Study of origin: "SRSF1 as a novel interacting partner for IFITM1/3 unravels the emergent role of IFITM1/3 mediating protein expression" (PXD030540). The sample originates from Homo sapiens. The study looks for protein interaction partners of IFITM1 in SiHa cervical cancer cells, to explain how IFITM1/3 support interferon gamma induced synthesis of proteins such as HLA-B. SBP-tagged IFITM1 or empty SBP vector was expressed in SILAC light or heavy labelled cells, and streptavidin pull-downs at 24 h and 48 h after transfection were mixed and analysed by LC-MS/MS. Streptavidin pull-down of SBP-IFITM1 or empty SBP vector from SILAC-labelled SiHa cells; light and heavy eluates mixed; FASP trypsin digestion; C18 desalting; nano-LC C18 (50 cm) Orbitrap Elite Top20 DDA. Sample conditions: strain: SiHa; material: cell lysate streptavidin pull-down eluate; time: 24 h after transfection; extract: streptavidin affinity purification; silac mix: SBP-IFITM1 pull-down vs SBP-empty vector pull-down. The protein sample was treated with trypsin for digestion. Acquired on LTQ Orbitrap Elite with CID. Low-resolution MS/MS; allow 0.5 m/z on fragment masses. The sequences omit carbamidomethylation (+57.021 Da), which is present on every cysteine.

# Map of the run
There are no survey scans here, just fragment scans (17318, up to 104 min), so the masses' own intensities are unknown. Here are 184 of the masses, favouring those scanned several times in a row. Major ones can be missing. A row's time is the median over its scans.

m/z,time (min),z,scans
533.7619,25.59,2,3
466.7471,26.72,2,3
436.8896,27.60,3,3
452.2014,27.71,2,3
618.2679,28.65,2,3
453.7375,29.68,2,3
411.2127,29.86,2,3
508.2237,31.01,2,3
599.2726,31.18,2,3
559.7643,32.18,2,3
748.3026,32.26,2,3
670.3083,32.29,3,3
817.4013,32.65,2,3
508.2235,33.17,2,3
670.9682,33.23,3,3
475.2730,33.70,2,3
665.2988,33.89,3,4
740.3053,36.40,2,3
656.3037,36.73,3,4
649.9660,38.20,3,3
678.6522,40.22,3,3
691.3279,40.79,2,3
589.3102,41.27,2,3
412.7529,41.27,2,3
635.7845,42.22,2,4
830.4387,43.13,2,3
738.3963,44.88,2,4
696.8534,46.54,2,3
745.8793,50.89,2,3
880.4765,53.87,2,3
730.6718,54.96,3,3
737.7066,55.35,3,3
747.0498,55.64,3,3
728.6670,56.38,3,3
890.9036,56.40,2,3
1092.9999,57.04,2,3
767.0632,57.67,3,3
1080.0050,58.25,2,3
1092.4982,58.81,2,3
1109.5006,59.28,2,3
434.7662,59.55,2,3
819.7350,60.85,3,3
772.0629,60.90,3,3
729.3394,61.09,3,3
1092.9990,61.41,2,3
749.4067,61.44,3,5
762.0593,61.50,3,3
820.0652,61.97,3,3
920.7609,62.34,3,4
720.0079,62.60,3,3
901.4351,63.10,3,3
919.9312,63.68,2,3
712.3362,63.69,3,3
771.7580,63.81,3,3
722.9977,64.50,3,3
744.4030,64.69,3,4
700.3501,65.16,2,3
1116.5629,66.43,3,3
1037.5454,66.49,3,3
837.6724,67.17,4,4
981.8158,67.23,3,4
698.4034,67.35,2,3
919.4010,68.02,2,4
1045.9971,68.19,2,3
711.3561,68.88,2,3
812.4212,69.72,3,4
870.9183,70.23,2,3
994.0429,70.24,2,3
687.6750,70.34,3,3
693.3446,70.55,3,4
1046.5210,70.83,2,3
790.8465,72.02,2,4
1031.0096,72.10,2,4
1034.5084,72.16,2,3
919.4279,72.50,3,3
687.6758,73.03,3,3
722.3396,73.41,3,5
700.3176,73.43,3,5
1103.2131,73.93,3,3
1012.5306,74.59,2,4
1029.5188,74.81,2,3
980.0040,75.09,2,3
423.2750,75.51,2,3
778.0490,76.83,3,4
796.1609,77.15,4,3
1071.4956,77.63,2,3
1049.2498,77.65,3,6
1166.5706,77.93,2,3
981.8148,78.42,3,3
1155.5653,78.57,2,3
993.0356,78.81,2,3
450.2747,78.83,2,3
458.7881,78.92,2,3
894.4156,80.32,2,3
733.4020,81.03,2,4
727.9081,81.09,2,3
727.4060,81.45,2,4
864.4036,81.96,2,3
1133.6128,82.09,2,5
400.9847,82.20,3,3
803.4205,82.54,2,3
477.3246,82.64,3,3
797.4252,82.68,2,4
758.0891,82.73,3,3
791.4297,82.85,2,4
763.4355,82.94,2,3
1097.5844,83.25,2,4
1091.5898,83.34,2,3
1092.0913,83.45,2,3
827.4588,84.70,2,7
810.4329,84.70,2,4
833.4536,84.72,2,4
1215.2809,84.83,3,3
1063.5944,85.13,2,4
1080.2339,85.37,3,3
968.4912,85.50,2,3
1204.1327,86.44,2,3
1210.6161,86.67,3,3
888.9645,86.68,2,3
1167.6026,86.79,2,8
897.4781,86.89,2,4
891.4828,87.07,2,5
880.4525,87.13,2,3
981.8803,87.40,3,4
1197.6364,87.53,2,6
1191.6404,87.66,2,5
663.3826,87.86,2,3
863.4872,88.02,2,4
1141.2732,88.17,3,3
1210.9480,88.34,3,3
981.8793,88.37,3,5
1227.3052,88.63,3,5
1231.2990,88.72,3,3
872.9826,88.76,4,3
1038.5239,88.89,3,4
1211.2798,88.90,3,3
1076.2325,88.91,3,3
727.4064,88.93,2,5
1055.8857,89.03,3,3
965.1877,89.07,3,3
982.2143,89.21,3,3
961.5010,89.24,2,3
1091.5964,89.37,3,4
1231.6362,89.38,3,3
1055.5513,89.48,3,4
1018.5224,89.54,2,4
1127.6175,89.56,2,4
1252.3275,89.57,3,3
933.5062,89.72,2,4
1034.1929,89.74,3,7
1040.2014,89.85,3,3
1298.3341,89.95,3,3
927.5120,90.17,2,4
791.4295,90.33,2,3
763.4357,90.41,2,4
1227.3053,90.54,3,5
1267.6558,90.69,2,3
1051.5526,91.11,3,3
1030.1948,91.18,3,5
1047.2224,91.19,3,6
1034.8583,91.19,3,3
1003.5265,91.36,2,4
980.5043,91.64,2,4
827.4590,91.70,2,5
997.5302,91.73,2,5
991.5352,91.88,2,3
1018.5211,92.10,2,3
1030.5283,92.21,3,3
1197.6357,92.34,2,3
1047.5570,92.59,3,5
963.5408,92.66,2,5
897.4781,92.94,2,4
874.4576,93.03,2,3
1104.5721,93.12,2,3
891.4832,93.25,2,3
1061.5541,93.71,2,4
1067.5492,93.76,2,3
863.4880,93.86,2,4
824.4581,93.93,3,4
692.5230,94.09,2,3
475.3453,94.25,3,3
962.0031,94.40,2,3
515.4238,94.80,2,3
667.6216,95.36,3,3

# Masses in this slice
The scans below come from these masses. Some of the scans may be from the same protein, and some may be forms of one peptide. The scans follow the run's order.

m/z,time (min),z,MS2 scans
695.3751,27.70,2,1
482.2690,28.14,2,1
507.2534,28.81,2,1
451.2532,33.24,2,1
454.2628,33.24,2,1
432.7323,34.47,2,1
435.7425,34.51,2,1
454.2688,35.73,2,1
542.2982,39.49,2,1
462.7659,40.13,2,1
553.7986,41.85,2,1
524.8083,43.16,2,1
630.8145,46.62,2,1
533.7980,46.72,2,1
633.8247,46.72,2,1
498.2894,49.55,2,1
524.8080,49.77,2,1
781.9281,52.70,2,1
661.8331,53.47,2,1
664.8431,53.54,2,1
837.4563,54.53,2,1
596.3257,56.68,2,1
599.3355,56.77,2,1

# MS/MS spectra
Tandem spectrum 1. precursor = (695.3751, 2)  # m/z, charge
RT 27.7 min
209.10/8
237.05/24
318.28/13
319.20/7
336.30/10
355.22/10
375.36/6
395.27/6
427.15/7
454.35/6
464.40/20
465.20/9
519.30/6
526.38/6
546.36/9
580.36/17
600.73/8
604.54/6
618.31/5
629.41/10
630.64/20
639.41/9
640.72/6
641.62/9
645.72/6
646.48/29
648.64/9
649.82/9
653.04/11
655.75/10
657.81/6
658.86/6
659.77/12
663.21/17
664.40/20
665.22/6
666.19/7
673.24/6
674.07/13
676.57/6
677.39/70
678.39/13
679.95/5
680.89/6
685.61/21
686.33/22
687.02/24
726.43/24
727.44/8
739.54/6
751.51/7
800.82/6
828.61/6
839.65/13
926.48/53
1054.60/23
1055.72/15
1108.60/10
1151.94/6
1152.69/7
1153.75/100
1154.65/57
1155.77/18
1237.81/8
Fragment ions: y5 639.41, y6 +S 726.43, y7 +I 839.65, y8 +S 926.48, y9 +Q 1054.60, y10 +V 1153.75, b2 +HV 237.05, b3 +V 336.30, b4 +Q 464.40, b6 +SI 664.40, b7 +S 751.51, b10 +TQQ 1108.60, b11 +E 1237.81, b3-H2O 318.28, b6-H2O 646.48, a2 209.10, p-H2O(2+) 686.33, b6 iso1 665.22, y6 iso1 727.44, y9 iso1 1055.72, y10 iso1 1154.65
Putative peptide: HVVQSISTQQEK(+6.02), probability 99%
From: ATP synthase peripheral stalk subunit b, mitochondrial (ATP5PB, P24539)

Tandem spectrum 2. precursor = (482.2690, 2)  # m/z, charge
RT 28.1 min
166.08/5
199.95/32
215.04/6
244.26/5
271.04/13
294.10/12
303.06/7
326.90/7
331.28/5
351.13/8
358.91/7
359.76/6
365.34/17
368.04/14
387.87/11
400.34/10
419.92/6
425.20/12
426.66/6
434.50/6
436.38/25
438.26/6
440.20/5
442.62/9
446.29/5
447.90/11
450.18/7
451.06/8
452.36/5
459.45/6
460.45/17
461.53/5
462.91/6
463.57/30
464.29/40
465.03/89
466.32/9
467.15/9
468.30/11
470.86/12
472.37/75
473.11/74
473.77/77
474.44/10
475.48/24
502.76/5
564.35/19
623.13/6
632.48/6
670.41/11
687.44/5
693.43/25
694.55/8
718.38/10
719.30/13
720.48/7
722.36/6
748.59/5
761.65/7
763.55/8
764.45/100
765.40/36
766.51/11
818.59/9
Fragment ions: y2 +LR(+6.02) 294.10, y3 +A 365.34, y4 +A 436.38, y5 +Q 564.35, y6 +E 693.43, y7 +A 764.45, b2 +AQ 199.95, b3 +A 271.04, b4 +E 400.34, b7 +QAA 670.41, p-H2O(2+) 473.11, y6 iso1 694.55, y7 iso1 765.40
Putative peptide: AQAEQAALR(+6.02), probability 99%
From: Plectin (PLEC, Q15149)

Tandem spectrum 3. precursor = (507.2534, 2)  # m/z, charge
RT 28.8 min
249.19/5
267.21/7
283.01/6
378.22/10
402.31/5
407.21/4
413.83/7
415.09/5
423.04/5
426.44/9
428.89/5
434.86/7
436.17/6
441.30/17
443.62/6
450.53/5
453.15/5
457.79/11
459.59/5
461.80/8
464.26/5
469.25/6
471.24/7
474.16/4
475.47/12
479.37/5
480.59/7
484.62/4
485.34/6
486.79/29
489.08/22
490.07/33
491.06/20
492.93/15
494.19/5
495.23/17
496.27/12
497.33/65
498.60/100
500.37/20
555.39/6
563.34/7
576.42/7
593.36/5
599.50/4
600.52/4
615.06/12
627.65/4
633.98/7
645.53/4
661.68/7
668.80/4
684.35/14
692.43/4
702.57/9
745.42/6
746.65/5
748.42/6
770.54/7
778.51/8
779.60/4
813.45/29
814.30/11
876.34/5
Fragment ions: y3 +PYR(+6.02) 441.30, y6 +GGE 684.35, y7 +E 813.45, y8(2+) +T 457.79, b6-H2O 555.39, p-H2O(2+) 498.60, y7 iso1 814.30
Putative peptide: VTEGGEPYR(+6.02), probability 99%
From: Neutral alpha-glucosidase AB (GANAB, Q14697)

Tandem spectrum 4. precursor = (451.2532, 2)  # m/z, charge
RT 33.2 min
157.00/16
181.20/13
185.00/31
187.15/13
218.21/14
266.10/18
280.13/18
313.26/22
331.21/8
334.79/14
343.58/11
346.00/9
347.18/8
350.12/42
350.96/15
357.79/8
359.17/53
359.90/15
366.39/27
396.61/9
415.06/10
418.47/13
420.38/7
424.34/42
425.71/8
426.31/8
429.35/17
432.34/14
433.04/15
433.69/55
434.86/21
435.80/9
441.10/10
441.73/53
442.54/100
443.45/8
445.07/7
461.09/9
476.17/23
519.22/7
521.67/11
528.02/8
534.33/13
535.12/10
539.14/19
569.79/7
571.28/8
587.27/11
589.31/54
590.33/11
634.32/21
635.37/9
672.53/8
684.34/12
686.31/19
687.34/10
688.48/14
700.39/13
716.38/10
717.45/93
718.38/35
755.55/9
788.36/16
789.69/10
Fragment ions: y2 +AK 218.21, y4 +EE 476.17, y5 +L 589.31, y6 +Q 717.45, y6(2+) 359.17, y7 +A 788.36, b2 +LA 185.00, b3 +Q 313.26, b4 +L 426.31, b6 +EE 684.34, b7 +A 755.55, y5-H2O 571.28, a2 157.00, p-H2O(2+) 442.54, y5 iso1 590.33, y6 iso1 718.38
Putative peptide: LAQLEEAK, probability 99%
From: ATP synthase peripheral stalk subunit b, mitochondrial (ATP5PB, P24539)

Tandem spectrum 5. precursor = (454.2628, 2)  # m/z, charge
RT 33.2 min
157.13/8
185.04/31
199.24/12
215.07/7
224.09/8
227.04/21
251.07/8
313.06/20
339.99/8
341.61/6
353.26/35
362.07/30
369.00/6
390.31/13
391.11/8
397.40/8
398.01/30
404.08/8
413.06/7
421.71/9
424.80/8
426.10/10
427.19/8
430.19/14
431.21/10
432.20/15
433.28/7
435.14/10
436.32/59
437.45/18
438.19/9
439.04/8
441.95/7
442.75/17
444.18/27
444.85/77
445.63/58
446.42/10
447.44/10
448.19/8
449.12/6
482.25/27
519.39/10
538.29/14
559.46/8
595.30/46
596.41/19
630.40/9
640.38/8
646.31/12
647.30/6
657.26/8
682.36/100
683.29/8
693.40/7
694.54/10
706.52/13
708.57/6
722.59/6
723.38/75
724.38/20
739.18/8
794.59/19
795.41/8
Compared with scan 4, the neutral mass is about 6.02 Da heavier. Recurring here: scan 4's b2, b3 and b4. Shifted by that mass: that scan's y2 to 224.09, y4 to 482.25, y5 to 595.30, y6 to 723.38, y7 to 794.59.
Fragment ions: y2 +AK(+6.02) 224.09, y3 +E 353.26, y4 +E 482.25, y5 +L 595.30, y6 +Q 723.38, y7 +A 794.59, y7(2+) 398.01, b2 +LA 185.04, b3 +Q 313.06, b4 +L 426.10, b5-NH3 538.29, a2 157.13, p-H2O(2+) 444.85, y5 iso1 596.41, y6 iso1 724.38, y7 iso1 795.41
Putative peptide: LAQLEEAK(+6.02), probability 99%
From: ATP synthase peripheral stalk subunit b, mitochondrial (ATP5PB, P24539)

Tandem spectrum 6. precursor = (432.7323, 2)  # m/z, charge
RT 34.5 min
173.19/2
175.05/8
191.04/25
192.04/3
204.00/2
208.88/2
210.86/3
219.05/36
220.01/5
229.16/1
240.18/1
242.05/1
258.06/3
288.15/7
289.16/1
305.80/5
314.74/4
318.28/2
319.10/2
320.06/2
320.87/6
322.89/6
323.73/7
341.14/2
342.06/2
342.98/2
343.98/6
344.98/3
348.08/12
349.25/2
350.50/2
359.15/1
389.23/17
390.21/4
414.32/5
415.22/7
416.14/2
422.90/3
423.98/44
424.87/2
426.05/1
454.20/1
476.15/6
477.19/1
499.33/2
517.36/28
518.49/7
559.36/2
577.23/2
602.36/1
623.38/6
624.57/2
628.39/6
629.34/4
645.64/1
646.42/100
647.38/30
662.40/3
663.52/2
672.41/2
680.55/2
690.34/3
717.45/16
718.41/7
Fragment ions: y1 +R 175.05, y2 +L 288.15, y3 +T 389.23, y4 +Q 517.36, y5 +E 646.42, y6 +A 717.45, b2 +FA 219.05, b3 +E 348.08, b4 +Q 476.15, b6 +TL 690.34, y5-H2O 628.39, a2 191.04, p-H2O(2+) 423.98, y3 iso1 390.21, b4 iso1 477.19, y4 iso1 518.49, y5 iso1 647.38, y6 iso1 718.41
Putative peptide: FAEQTLR, probability 99%
From: Plectin (PLEC, Q15149)

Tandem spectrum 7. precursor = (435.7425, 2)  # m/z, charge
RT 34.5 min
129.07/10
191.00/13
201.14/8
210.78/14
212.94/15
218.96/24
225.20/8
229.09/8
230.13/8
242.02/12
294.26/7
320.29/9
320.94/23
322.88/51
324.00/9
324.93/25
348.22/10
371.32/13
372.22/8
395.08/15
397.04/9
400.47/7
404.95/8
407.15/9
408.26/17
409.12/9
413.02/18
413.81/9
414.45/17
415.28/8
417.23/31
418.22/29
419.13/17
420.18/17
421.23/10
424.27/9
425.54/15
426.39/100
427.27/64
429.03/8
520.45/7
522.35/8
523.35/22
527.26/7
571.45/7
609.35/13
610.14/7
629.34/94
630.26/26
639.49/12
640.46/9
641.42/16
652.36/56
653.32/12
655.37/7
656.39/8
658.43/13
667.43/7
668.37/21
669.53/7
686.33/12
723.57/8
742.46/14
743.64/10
Against scan 6, the neutral mass is about 6.02 Da heavier. Shared peaks include that scan's b2 and b3. Moved by the same mass: that scan's y2 to 294.26, y3 to 395.08, y4 to 523.35, y5 to 652.36.
Fragment ions: y2 +LR(+6.02) 294.26, y3 +T 395.08, y4 +Q 523.35, y5 +E 652.36, b2 +FA 218.96, b3 +E 348.22, b2-H2O 201.14, a2 191.00, p-H2O(2+) 426.39, y5 iso1 653.32
Putative peptide: FAEQTLR(+6.02), probability 98%
From: Plectin (PLEC, Q15149)

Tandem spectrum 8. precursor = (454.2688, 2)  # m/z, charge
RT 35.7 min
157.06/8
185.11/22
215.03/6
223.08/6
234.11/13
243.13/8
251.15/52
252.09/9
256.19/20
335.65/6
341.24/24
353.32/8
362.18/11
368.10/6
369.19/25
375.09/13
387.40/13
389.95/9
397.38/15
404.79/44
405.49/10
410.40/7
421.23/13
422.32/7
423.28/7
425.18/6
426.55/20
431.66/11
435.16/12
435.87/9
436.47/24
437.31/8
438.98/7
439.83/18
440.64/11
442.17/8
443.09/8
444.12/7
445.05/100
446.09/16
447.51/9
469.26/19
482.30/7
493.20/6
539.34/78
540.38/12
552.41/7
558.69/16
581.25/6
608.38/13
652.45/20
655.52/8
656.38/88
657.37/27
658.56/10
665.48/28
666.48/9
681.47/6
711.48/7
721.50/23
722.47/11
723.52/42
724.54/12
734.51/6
Fragment ions: y3 +ATR(+6.02) 353.32, y4 +E 482.30, y5 +G 539.34, y6 +I 652.45, y7 +A 723.52, b2 +LA 185.11, b3 +A 256.19, b4 +I 369.19, b7-H2O 608.38, a2 157.06, p-H2O(2+) 445.05, y5 iso1 540.38, y7 iso1 724.54
Putative peptide: LAAIGEATR(+6.02), probability 99%
From: Plectin (PLEC, Q15149)

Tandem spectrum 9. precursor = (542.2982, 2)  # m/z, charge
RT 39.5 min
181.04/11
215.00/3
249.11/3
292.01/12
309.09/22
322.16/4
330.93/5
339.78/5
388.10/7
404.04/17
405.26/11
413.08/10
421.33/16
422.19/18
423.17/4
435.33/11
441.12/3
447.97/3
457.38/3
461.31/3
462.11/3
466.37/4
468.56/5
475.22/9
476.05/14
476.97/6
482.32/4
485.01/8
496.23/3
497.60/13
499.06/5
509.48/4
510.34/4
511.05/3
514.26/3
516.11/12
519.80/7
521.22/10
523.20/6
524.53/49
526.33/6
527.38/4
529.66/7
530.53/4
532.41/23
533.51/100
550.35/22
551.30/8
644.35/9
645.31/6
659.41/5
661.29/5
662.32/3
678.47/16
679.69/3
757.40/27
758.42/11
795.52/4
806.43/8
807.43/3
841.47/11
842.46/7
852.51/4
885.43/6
Fragment ions: y1 +R(+6.02) 181.04, y2 +Q 309.09, y3 +L 422.19, y4 +Q 550.35, y5 +Q 678.47, y6 +Y 841.47, y6(2+) 421.33, y5-NH3 661.29, b3-H2O 388.10, b4-H2O 516.11, b5-H2O 644.35, b6-H2O 757.40, b7-H2O 885.43, a2 215.00, p-H2O(2+) 533.51, y3 iso1 423.17, y4 iso1 551.30, y6 iso1 842.46
Putative peptide: ELYQQLQR(+6.02), probability 99%
From: Plectin (PLEC, Q15149)

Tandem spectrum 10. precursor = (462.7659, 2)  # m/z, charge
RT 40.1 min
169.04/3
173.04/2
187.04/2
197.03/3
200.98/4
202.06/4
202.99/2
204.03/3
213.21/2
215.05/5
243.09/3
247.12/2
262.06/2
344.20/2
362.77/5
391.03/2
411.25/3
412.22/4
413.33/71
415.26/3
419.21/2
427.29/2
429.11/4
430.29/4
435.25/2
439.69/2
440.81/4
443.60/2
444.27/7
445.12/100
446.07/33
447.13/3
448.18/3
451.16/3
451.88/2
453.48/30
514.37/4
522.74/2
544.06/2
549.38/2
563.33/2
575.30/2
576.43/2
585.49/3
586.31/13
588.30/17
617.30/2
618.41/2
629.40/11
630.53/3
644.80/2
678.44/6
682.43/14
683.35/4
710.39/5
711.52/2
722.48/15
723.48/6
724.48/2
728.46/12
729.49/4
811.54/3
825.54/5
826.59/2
Fragment ions: y2 +YR(+6.02) 344.20, y3 +A 415.26, y4 +V 514.37, y5 +D 629.40, y6 +V 728.46, y7 +P 825.54, y7(2+) 413.33, b2 +VP 197.03, b4 +VD 411.25, y6-H2O 710.39, p-H2O(2+) 453.48, y5 iso1 630.53, y6 iso1 729.49, y7 iso1 826.59
Putative peptide: VPVDVAYR(+6.02), probability 99%
From: Plectin (PLEC, Q15149) (or a close relative)

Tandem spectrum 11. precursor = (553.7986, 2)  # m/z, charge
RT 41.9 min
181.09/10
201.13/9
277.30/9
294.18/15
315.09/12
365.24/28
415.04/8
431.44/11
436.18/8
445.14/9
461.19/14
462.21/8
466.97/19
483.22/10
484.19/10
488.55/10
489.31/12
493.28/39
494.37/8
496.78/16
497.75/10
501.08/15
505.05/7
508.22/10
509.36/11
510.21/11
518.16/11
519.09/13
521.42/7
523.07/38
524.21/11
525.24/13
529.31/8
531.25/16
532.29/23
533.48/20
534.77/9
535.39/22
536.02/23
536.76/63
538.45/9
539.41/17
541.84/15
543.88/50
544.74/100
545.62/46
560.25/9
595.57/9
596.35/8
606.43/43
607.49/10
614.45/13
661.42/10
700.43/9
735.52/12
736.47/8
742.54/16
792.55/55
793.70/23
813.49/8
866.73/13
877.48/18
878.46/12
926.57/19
Fragment ions: y1 +R(+6.02) 181.09, y2 +L 294.18, y3 +A 365.24, y4 +Q 493.28, y5 +L 606.43, y6 +E 735.52, y7 +G 792.55, y9(2+) +AE 496.78, b4 315.09, b6 +GE 501.08, b7 +L 614.45, b9 +QA 813.49, b10 +L 926.57, b6-H2O 483.22, p-H2O(2+) 544.74, y4 iso1 494.37, y5 iso1 607.49, y7 iso1 793.70
Putative peptide: GGAEGELQALR(+6.02), probability 99%
From: Plectin (PLEC, Q15149)

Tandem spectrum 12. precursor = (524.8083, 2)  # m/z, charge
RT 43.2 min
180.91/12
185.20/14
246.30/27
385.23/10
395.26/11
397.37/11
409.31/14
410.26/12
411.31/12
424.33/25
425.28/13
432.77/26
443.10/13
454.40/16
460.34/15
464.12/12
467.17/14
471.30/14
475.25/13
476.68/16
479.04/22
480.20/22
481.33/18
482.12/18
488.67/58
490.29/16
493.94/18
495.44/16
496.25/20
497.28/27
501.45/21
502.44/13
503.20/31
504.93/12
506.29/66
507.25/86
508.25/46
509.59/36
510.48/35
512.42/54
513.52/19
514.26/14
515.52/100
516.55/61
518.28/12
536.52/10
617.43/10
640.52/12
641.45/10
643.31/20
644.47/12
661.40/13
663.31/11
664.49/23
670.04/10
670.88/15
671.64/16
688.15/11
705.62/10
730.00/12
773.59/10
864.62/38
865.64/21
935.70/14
Fragment ions: y4 536.52, y5 +Q 664.49, y6(2+) +E 397.37, y7 +A 864.62, y8 +A 935.70, b2 +LA 185.20, b4 +AE 385.23, b5-H2O 495.44, b5-NH3 496.25, p-H2O(2+) 515.52, y7 iso1 865.64
Putative peptide: LAAEQELIR(+6.02), probability 99%
From: Plectin (PLEC, Q15149)

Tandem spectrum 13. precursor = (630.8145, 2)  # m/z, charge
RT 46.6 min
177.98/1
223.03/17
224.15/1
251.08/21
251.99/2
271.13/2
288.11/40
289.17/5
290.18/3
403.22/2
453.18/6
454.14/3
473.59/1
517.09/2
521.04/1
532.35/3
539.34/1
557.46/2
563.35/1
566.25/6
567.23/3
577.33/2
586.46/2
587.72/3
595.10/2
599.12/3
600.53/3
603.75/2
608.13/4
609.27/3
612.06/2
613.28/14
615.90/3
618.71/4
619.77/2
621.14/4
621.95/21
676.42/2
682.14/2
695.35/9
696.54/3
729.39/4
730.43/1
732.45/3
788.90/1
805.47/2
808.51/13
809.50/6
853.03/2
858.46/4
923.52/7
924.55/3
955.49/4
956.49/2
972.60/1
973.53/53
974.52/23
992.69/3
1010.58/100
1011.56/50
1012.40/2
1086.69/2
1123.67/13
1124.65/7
Fragment ions: y2 +LR 288.11, y3 +D 403.22, y4 +E 532.35, y5 +Y 695.35, y6 +L 808.51, y7 +D 923.52, y8 +S 1010.58, y9 +I 1123.67, b2 +HI 251.08, b4 +SD 453.18, b5 +L 566.25, b6 +Y 729.39, b7 +E 858.46, b8 +D 973.53, b8-H2O 955.49, a2 223.03, p-H2O(2+) 621.95, b5 iso1 567.23, y5 iso1 696.54, b6 iso1 730.43, y6 iso1 809.50, y7 iso1 924.55, b8-H2O iso1 956.49, b8 iso1 974.52, y8 iso1 1011.56, y9 iso1 1124.65
Putative peptide: HISDLYEDLR, probability 99%
From: Plectin (PLEC, Q15149)

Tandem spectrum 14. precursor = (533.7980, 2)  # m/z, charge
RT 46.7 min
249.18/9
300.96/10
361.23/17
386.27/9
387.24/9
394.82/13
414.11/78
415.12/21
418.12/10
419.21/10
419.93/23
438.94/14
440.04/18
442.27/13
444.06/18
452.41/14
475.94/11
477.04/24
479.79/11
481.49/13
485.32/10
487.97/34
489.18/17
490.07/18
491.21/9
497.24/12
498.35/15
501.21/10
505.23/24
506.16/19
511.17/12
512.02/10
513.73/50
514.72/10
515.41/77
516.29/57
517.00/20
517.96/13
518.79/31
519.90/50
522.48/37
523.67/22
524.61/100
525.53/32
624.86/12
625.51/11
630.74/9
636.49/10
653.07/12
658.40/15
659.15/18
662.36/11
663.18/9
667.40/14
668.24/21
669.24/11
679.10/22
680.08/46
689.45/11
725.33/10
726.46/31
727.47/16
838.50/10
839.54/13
Fragment ions: y3 +LVR 387.24, y6 +PEL 726.46, b6 680.08, b6-H2O 662.36, p-H2O(2+) 524.61, y6 iso1 727.47
Putative peptide: NPEPELLVR, probability 80%
From: Neutral alpha-glucosidase AB (GANAB, Q14697), if the peptide is right

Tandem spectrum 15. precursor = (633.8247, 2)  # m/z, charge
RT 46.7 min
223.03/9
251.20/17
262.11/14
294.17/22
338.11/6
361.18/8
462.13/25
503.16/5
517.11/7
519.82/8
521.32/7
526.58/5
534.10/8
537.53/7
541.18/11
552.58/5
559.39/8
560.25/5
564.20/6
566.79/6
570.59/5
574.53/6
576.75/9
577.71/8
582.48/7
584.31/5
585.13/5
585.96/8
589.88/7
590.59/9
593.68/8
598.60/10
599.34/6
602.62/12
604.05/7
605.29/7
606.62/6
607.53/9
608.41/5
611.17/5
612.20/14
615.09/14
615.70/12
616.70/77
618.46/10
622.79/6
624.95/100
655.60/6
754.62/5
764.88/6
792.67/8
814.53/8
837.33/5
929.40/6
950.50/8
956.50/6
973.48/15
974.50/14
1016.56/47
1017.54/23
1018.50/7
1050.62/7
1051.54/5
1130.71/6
Compared with scan 13, this peptide measures about 6.02 Da heavier. Recurring here: that scan's b2 and b8. Moved by the same mass: scan 13's y2 to 294.17, y6 to 814.53, y8 to 1016.56.
Fragment ions: y2 +LR(+6.02) 294.17, y6 814.53, y8 +SD 1016.56, b2 +HI 251.20, b3 +S 338.11, b8 973.48, y4-NH3 521.32, p-H2O(2+) 624.95, y8 iso1 1017.54
Putative peptide: HISDLYEDLR(+6.02), probability 55%
From: Plectin (PLEC, Q15149), if the peptide is right

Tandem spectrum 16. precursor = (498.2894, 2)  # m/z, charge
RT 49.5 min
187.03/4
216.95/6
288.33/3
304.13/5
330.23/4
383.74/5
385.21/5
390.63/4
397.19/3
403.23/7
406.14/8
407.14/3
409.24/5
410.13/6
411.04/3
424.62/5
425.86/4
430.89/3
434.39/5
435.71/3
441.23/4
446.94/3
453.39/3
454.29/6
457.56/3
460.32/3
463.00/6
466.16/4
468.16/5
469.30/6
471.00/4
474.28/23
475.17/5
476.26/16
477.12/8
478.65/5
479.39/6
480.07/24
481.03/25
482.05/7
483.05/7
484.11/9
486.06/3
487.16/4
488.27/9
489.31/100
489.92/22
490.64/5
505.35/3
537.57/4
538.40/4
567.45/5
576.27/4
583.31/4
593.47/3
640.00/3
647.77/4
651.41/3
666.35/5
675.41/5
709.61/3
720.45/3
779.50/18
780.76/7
Fragment ions: y6 666.35, y7 +L 779.50, b2 +SE 216.95, b3 +L 330.23, y4-H2O 406.14, b4-H2O 441.23, p-H2O(2+) 489.31, y4-H2O iso1 407.14
Putative peptide: SELELTLGK(+6.02), probability 95%
From: Plectin (PLEC, Q15149)

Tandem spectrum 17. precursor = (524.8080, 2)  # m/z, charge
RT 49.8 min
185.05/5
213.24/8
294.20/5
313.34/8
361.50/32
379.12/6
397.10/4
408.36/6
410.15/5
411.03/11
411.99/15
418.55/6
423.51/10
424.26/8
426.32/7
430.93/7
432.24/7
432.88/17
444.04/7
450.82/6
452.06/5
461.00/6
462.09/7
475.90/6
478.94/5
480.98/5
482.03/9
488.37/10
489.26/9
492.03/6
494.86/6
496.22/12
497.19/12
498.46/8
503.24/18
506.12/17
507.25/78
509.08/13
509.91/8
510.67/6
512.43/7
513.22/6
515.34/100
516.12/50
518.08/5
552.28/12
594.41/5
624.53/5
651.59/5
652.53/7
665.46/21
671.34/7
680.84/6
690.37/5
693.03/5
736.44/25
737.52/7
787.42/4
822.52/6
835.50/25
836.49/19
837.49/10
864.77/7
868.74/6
Fragment ions: y2 +LR(+6.02) 294.20, y3 +E 423.51, y4 +E 552.28, y5 +L 665.46, y6 +A 736.44, y7(2+) +Q 432.88, b2 +AL 185.05, b3 +Q 313.34, b5 +AL 497.19, p-H2O(2+) 515.34
Putative peptide: ALQALEELR(+6.02), probability 99%
From: Plectin (PLEC, Q15149)

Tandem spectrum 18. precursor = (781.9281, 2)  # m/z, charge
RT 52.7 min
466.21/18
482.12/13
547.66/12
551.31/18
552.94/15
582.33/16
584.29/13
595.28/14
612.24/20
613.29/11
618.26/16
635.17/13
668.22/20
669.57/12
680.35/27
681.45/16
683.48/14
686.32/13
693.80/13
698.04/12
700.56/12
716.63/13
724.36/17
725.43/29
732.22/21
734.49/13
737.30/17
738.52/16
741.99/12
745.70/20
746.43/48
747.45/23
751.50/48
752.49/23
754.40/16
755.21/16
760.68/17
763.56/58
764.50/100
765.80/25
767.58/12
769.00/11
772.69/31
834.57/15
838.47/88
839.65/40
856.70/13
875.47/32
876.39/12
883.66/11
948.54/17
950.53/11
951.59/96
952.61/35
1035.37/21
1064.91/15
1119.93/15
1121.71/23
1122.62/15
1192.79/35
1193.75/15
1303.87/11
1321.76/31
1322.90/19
Fragment ions: y4 551.31, y5 +E 680.35, y6 +A 751.50, y7 +S 838.47, y8 +L 951.59, y10 +GI 1121.71, y11 +A 1192.79, y12 +E 1321.76, b6 612.24, b7 +L 725.43, b9 +SA 883.66, b6-NH3 595.28, a6 584.29, p-H2O(2+) 772.69, b6 iso1 613.29, y5 iso1 681.45, y6 iso1 752.49, y7 iso1 839.65, y8 iso1 952.61, y10 iso1 1122.62, y11 iso1 1193.75, y12 iso1 1322.90
Putative peptide: LQEAGILSAEELQR(+6.02), probability 99%
From: Plectin (PLEC, Q15149)

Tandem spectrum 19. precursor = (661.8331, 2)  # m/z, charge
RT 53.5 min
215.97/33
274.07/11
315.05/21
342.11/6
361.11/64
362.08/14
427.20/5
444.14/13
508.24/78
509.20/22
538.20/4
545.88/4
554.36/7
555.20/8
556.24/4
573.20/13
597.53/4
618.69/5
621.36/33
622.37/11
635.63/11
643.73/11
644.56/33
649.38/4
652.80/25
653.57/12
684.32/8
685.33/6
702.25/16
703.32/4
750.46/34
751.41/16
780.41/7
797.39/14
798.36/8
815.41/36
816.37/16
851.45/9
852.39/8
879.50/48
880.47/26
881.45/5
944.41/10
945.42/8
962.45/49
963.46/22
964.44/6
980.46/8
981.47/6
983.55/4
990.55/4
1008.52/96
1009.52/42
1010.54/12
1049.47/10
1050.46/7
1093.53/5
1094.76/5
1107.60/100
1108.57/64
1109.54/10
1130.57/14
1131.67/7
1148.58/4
Fragment ions: y2 +VR 274.07, y3 +S 361.11, y4 +F 508.24, y5 +L 621.36, y6 +E 750.46, y7 +E 879.50, y8 +E 1008.52, y9 +V 1107.60, y9(2+) 554.36, b2 +SQ 215.97, b3 +V 315.05, b4 +E 444.14, b5 +E 573.20, b6 +E 702.25, b7 +L 815.41, b8 +F 962.45, b9 +S 1049.47, b10 +V 1148.58, y8-H2O 990.55, b4-NH3 427.20, b5-H2O 555.20, b6-H2O 684.32, b7-H2O 797.39, b8-H2O 944.41, b10-H2O 1130.57, p-H2O(2+) 652.80, y3 iso1 362.08, y4 iso1 509.20, y5 iso1 622.37, b6 iso1 703.32, y6 iso1 751.41, b7 iso1 816.37, y7 iso1 880.47, b8 iso1 963.46, y8 iso1 1009.52, b9 iso1 1050.46, y9 iso1 1108.57, b10-H2O iso1 1131.67
Putative peptide: SQVEEELFSVR, probability 99%
From: Plectin (PLEC, Q15149)

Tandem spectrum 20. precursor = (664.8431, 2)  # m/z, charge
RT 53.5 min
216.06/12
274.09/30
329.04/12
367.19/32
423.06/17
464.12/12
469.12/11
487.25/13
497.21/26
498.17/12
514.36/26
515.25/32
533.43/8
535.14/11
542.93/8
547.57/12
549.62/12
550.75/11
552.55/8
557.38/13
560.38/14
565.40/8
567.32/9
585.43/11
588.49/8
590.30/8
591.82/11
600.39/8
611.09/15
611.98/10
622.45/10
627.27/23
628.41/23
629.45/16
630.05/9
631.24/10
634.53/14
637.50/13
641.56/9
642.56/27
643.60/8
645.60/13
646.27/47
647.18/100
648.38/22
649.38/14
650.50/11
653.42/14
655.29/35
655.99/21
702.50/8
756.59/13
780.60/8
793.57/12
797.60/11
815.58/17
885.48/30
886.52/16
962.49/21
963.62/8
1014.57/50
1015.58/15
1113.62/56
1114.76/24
Relative to scan 19, this peptide measures about 6.02 Da heavier. Recurring here: that scan's b2 and b8. Shifted by that mass: that scan's y3 to 367.19, y4 to 514.36, y6 to 756.59, y7 to 885.48, y8 to 1014.57.
Fragment ions: y3 +SVR(+6.02) 367.19, y4 +F 514.36, y6 +EL 756.59, y7 +E 885.48, y8 +E 1014.57, y9 +V 1113.62, y9(2+) 557.38, b2 +SQ 216.06, b8 962.49, p-H2O(2+) 655.99, y7 iso1 886.52, b8 iso1 963.62, y8 iso1 1015.58, y9 iso1 1114.76
Putative peptide: SQVEEELFSVR(+6.02), probability 99%
From: Plectin (PLEC, Q15149)

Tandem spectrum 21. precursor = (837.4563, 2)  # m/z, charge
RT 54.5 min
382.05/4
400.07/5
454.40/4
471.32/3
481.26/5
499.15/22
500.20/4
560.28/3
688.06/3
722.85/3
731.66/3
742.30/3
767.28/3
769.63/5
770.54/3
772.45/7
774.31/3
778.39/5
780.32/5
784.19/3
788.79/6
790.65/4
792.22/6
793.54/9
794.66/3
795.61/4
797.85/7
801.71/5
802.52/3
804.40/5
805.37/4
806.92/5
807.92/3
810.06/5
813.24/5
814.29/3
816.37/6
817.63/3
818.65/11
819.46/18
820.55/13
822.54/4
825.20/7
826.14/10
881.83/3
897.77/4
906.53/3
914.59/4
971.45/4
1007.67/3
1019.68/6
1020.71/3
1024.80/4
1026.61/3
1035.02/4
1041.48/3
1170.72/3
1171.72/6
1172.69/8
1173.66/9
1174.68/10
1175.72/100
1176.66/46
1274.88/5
Fragment ions: y4 454.40, y7 +PEL 793.54, y8 +L 906.53, y9 +T 1007.67, y11 +PA 1175.72, y12 +V 1274.88, b5 499.15, b5-H2O 481.26, a5 471.32, b5 iso1 500.20, y7 iso1 794.66, y11 iso1 1176.66
Putative peptide: EAQAVPATLPELEATK(+6.02), probability 55%
From: Plectin (PLEC, Q15149), if the peptide is right

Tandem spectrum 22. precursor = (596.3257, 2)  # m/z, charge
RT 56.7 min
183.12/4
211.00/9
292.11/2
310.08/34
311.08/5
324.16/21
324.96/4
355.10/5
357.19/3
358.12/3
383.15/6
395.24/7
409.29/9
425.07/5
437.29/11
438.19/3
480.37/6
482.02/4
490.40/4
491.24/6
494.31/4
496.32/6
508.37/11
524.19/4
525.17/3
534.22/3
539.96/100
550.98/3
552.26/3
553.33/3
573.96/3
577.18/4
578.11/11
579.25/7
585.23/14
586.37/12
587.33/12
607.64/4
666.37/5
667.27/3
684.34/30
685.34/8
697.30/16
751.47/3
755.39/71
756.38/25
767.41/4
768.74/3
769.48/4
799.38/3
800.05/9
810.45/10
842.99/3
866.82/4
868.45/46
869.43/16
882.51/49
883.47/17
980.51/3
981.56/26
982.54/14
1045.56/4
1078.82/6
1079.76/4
Fragment ions: y2 +YK 310.08, y3 +D 425.07, y4 +C 585.23, y5 +V 684.34, y6 +A 755.39, y7 +L 868.45, y8 +L 981.56, y9(2+) +P 539.96, b3 +LPL 324.16, b4 +L 437.29, b5 +A 508.37, b7 +VC 767.41, b8 +D 882.51, b9 +Y 1045.56, y2-H2O 292.11, y5-H2O 666.37, b5-H2O 490.40, a2 183.12, a4 409.29, a5 480.37, p-H2O(2+) 587.33, b4 iso1 438.19, y5 iso1 685.34, y6 iso1 756.38, y7 iso1 869.43, b8 iso1 883.47, y8 iso1 982.54
Putative peptide: LPLLAVCDYK, probability 99%
From: Plectin (PLEC, Q15149)

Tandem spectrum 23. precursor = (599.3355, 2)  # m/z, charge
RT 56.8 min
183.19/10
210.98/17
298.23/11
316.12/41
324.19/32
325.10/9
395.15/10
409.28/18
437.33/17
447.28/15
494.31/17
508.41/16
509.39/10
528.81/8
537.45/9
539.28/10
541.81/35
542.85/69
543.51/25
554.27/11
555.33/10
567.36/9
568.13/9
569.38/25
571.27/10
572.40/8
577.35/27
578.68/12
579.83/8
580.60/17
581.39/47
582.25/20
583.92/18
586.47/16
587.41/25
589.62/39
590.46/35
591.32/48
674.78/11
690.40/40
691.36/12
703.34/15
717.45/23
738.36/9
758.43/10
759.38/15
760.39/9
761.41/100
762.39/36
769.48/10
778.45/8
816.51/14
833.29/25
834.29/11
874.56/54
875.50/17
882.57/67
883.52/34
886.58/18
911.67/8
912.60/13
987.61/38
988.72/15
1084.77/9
Compared with scan 22, this peptide measures about 6.02 Da heavier. Shared peaks include that scan's b3, b4, b5 and b8. Shifted by that mass: that scan's y2 to 316.12, y4 to 591.32, y5 to 690.40, y6 to 761.41, y7 to 874.56.
Fragment ions: y2 +YK(+6.02) 316.12, y4 +CD 591.32, y5 +V 690.40, y6 +A 761.41, y7 +L 874.56, y8 +L 987.61, y8(2+) 494.31, y9 +P 1084.77, y9(2+) 542.85, b3 +LPL 324.19, b4 +L 437.33, b5 +A 508.41, b8 +VCD 882.57, y2-H2O 298.23, a2 183.19, y5 iso1 691.36, y6 iso1 762.39, y7 iso1 875.50, b8 iso1 883.52, y8 iso1 988.72
Putative peptide: LPLLAVCDYK(+6.02), probability 99%
From: Plectin (PLEC, Q15149)

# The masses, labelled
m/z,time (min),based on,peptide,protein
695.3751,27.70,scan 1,HVVQSISTQQEK(+6.02),ATP5PB
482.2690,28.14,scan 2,AQAEQAALR(+6.02),PLEC
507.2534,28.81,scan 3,VTEGGEPYR(+6.02),GANAB
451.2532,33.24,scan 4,LAQLEEAK,ATP5PB
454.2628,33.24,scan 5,LAQLEEAK(+6.02),ATP5PB
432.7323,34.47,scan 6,FAEQTLR,PLEC
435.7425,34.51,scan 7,FAEQTLR(+6.02),PLEC
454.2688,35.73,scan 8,LAAIGEATR(+6.02),PLEC
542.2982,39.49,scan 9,ELYQQLQR(+6.02),PLEC
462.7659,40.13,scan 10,VPVDVAYR(+6.02),PLEC (or a close relative)
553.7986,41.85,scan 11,GGAEGELQALR(+6.02),PLEC
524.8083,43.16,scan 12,LAAEQELIR(+6.02),PLEC
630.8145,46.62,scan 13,HISDLYEDLR,PLEC
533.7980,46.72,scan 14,NPEPELLVR (uncertain),"GANAB, if the peptide is right"
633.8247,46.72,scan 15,HISDLYEDLR(+6.02) (uncertain),"PLEC, if the peptide is right"
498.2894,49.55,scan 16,SELELTLGK(+6.02),PLEC
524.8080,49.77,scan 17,ALQALEELR(+6.02),PLEC
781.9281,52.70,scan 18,LQEAGILSAEELQR(+6.02),PLEC
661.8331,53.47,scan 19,SQVEEELFSVR,PLEC
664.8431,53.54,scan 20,SQVEEELFSVR(+6.02),PLEC
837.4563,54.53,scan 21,EAQAVPATLPELEATK(+6.02) (uncertain),"PLEC, if the peptide is right"
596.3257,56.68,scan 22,LPLLAVCDYK,PLEC
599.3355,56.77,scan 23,LPLLAVCDYK(+6.02),PLEC

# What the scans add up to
- Scans 1, 4 and 5: 2 peptides of ATP synthase peripheral stalk subunit b, mitochondrial (ATP5PB, P24539). These scans cover residues 132-139 and 222-233 of its 256 residues.
- Scans 2, 6, 7, 8, 9, 10, 11, 12, 13, 16, 17, 18, 19, 20, 22 and 23: 13 peptides of Plectin (PLEC, Q15149). These scans cover residues 199-208, 944-953, 1202-1210, 1606-1616, 1671-1679, 1846-1854, 1976-1984, 2287-2295, 2310-2316, 2361-2371, 2795-2808, 2961-2968 and 3132-3139 of its 4684 residues. 1 of the peptides could also come from a close relative. Scans 15 and 21 may belong here too.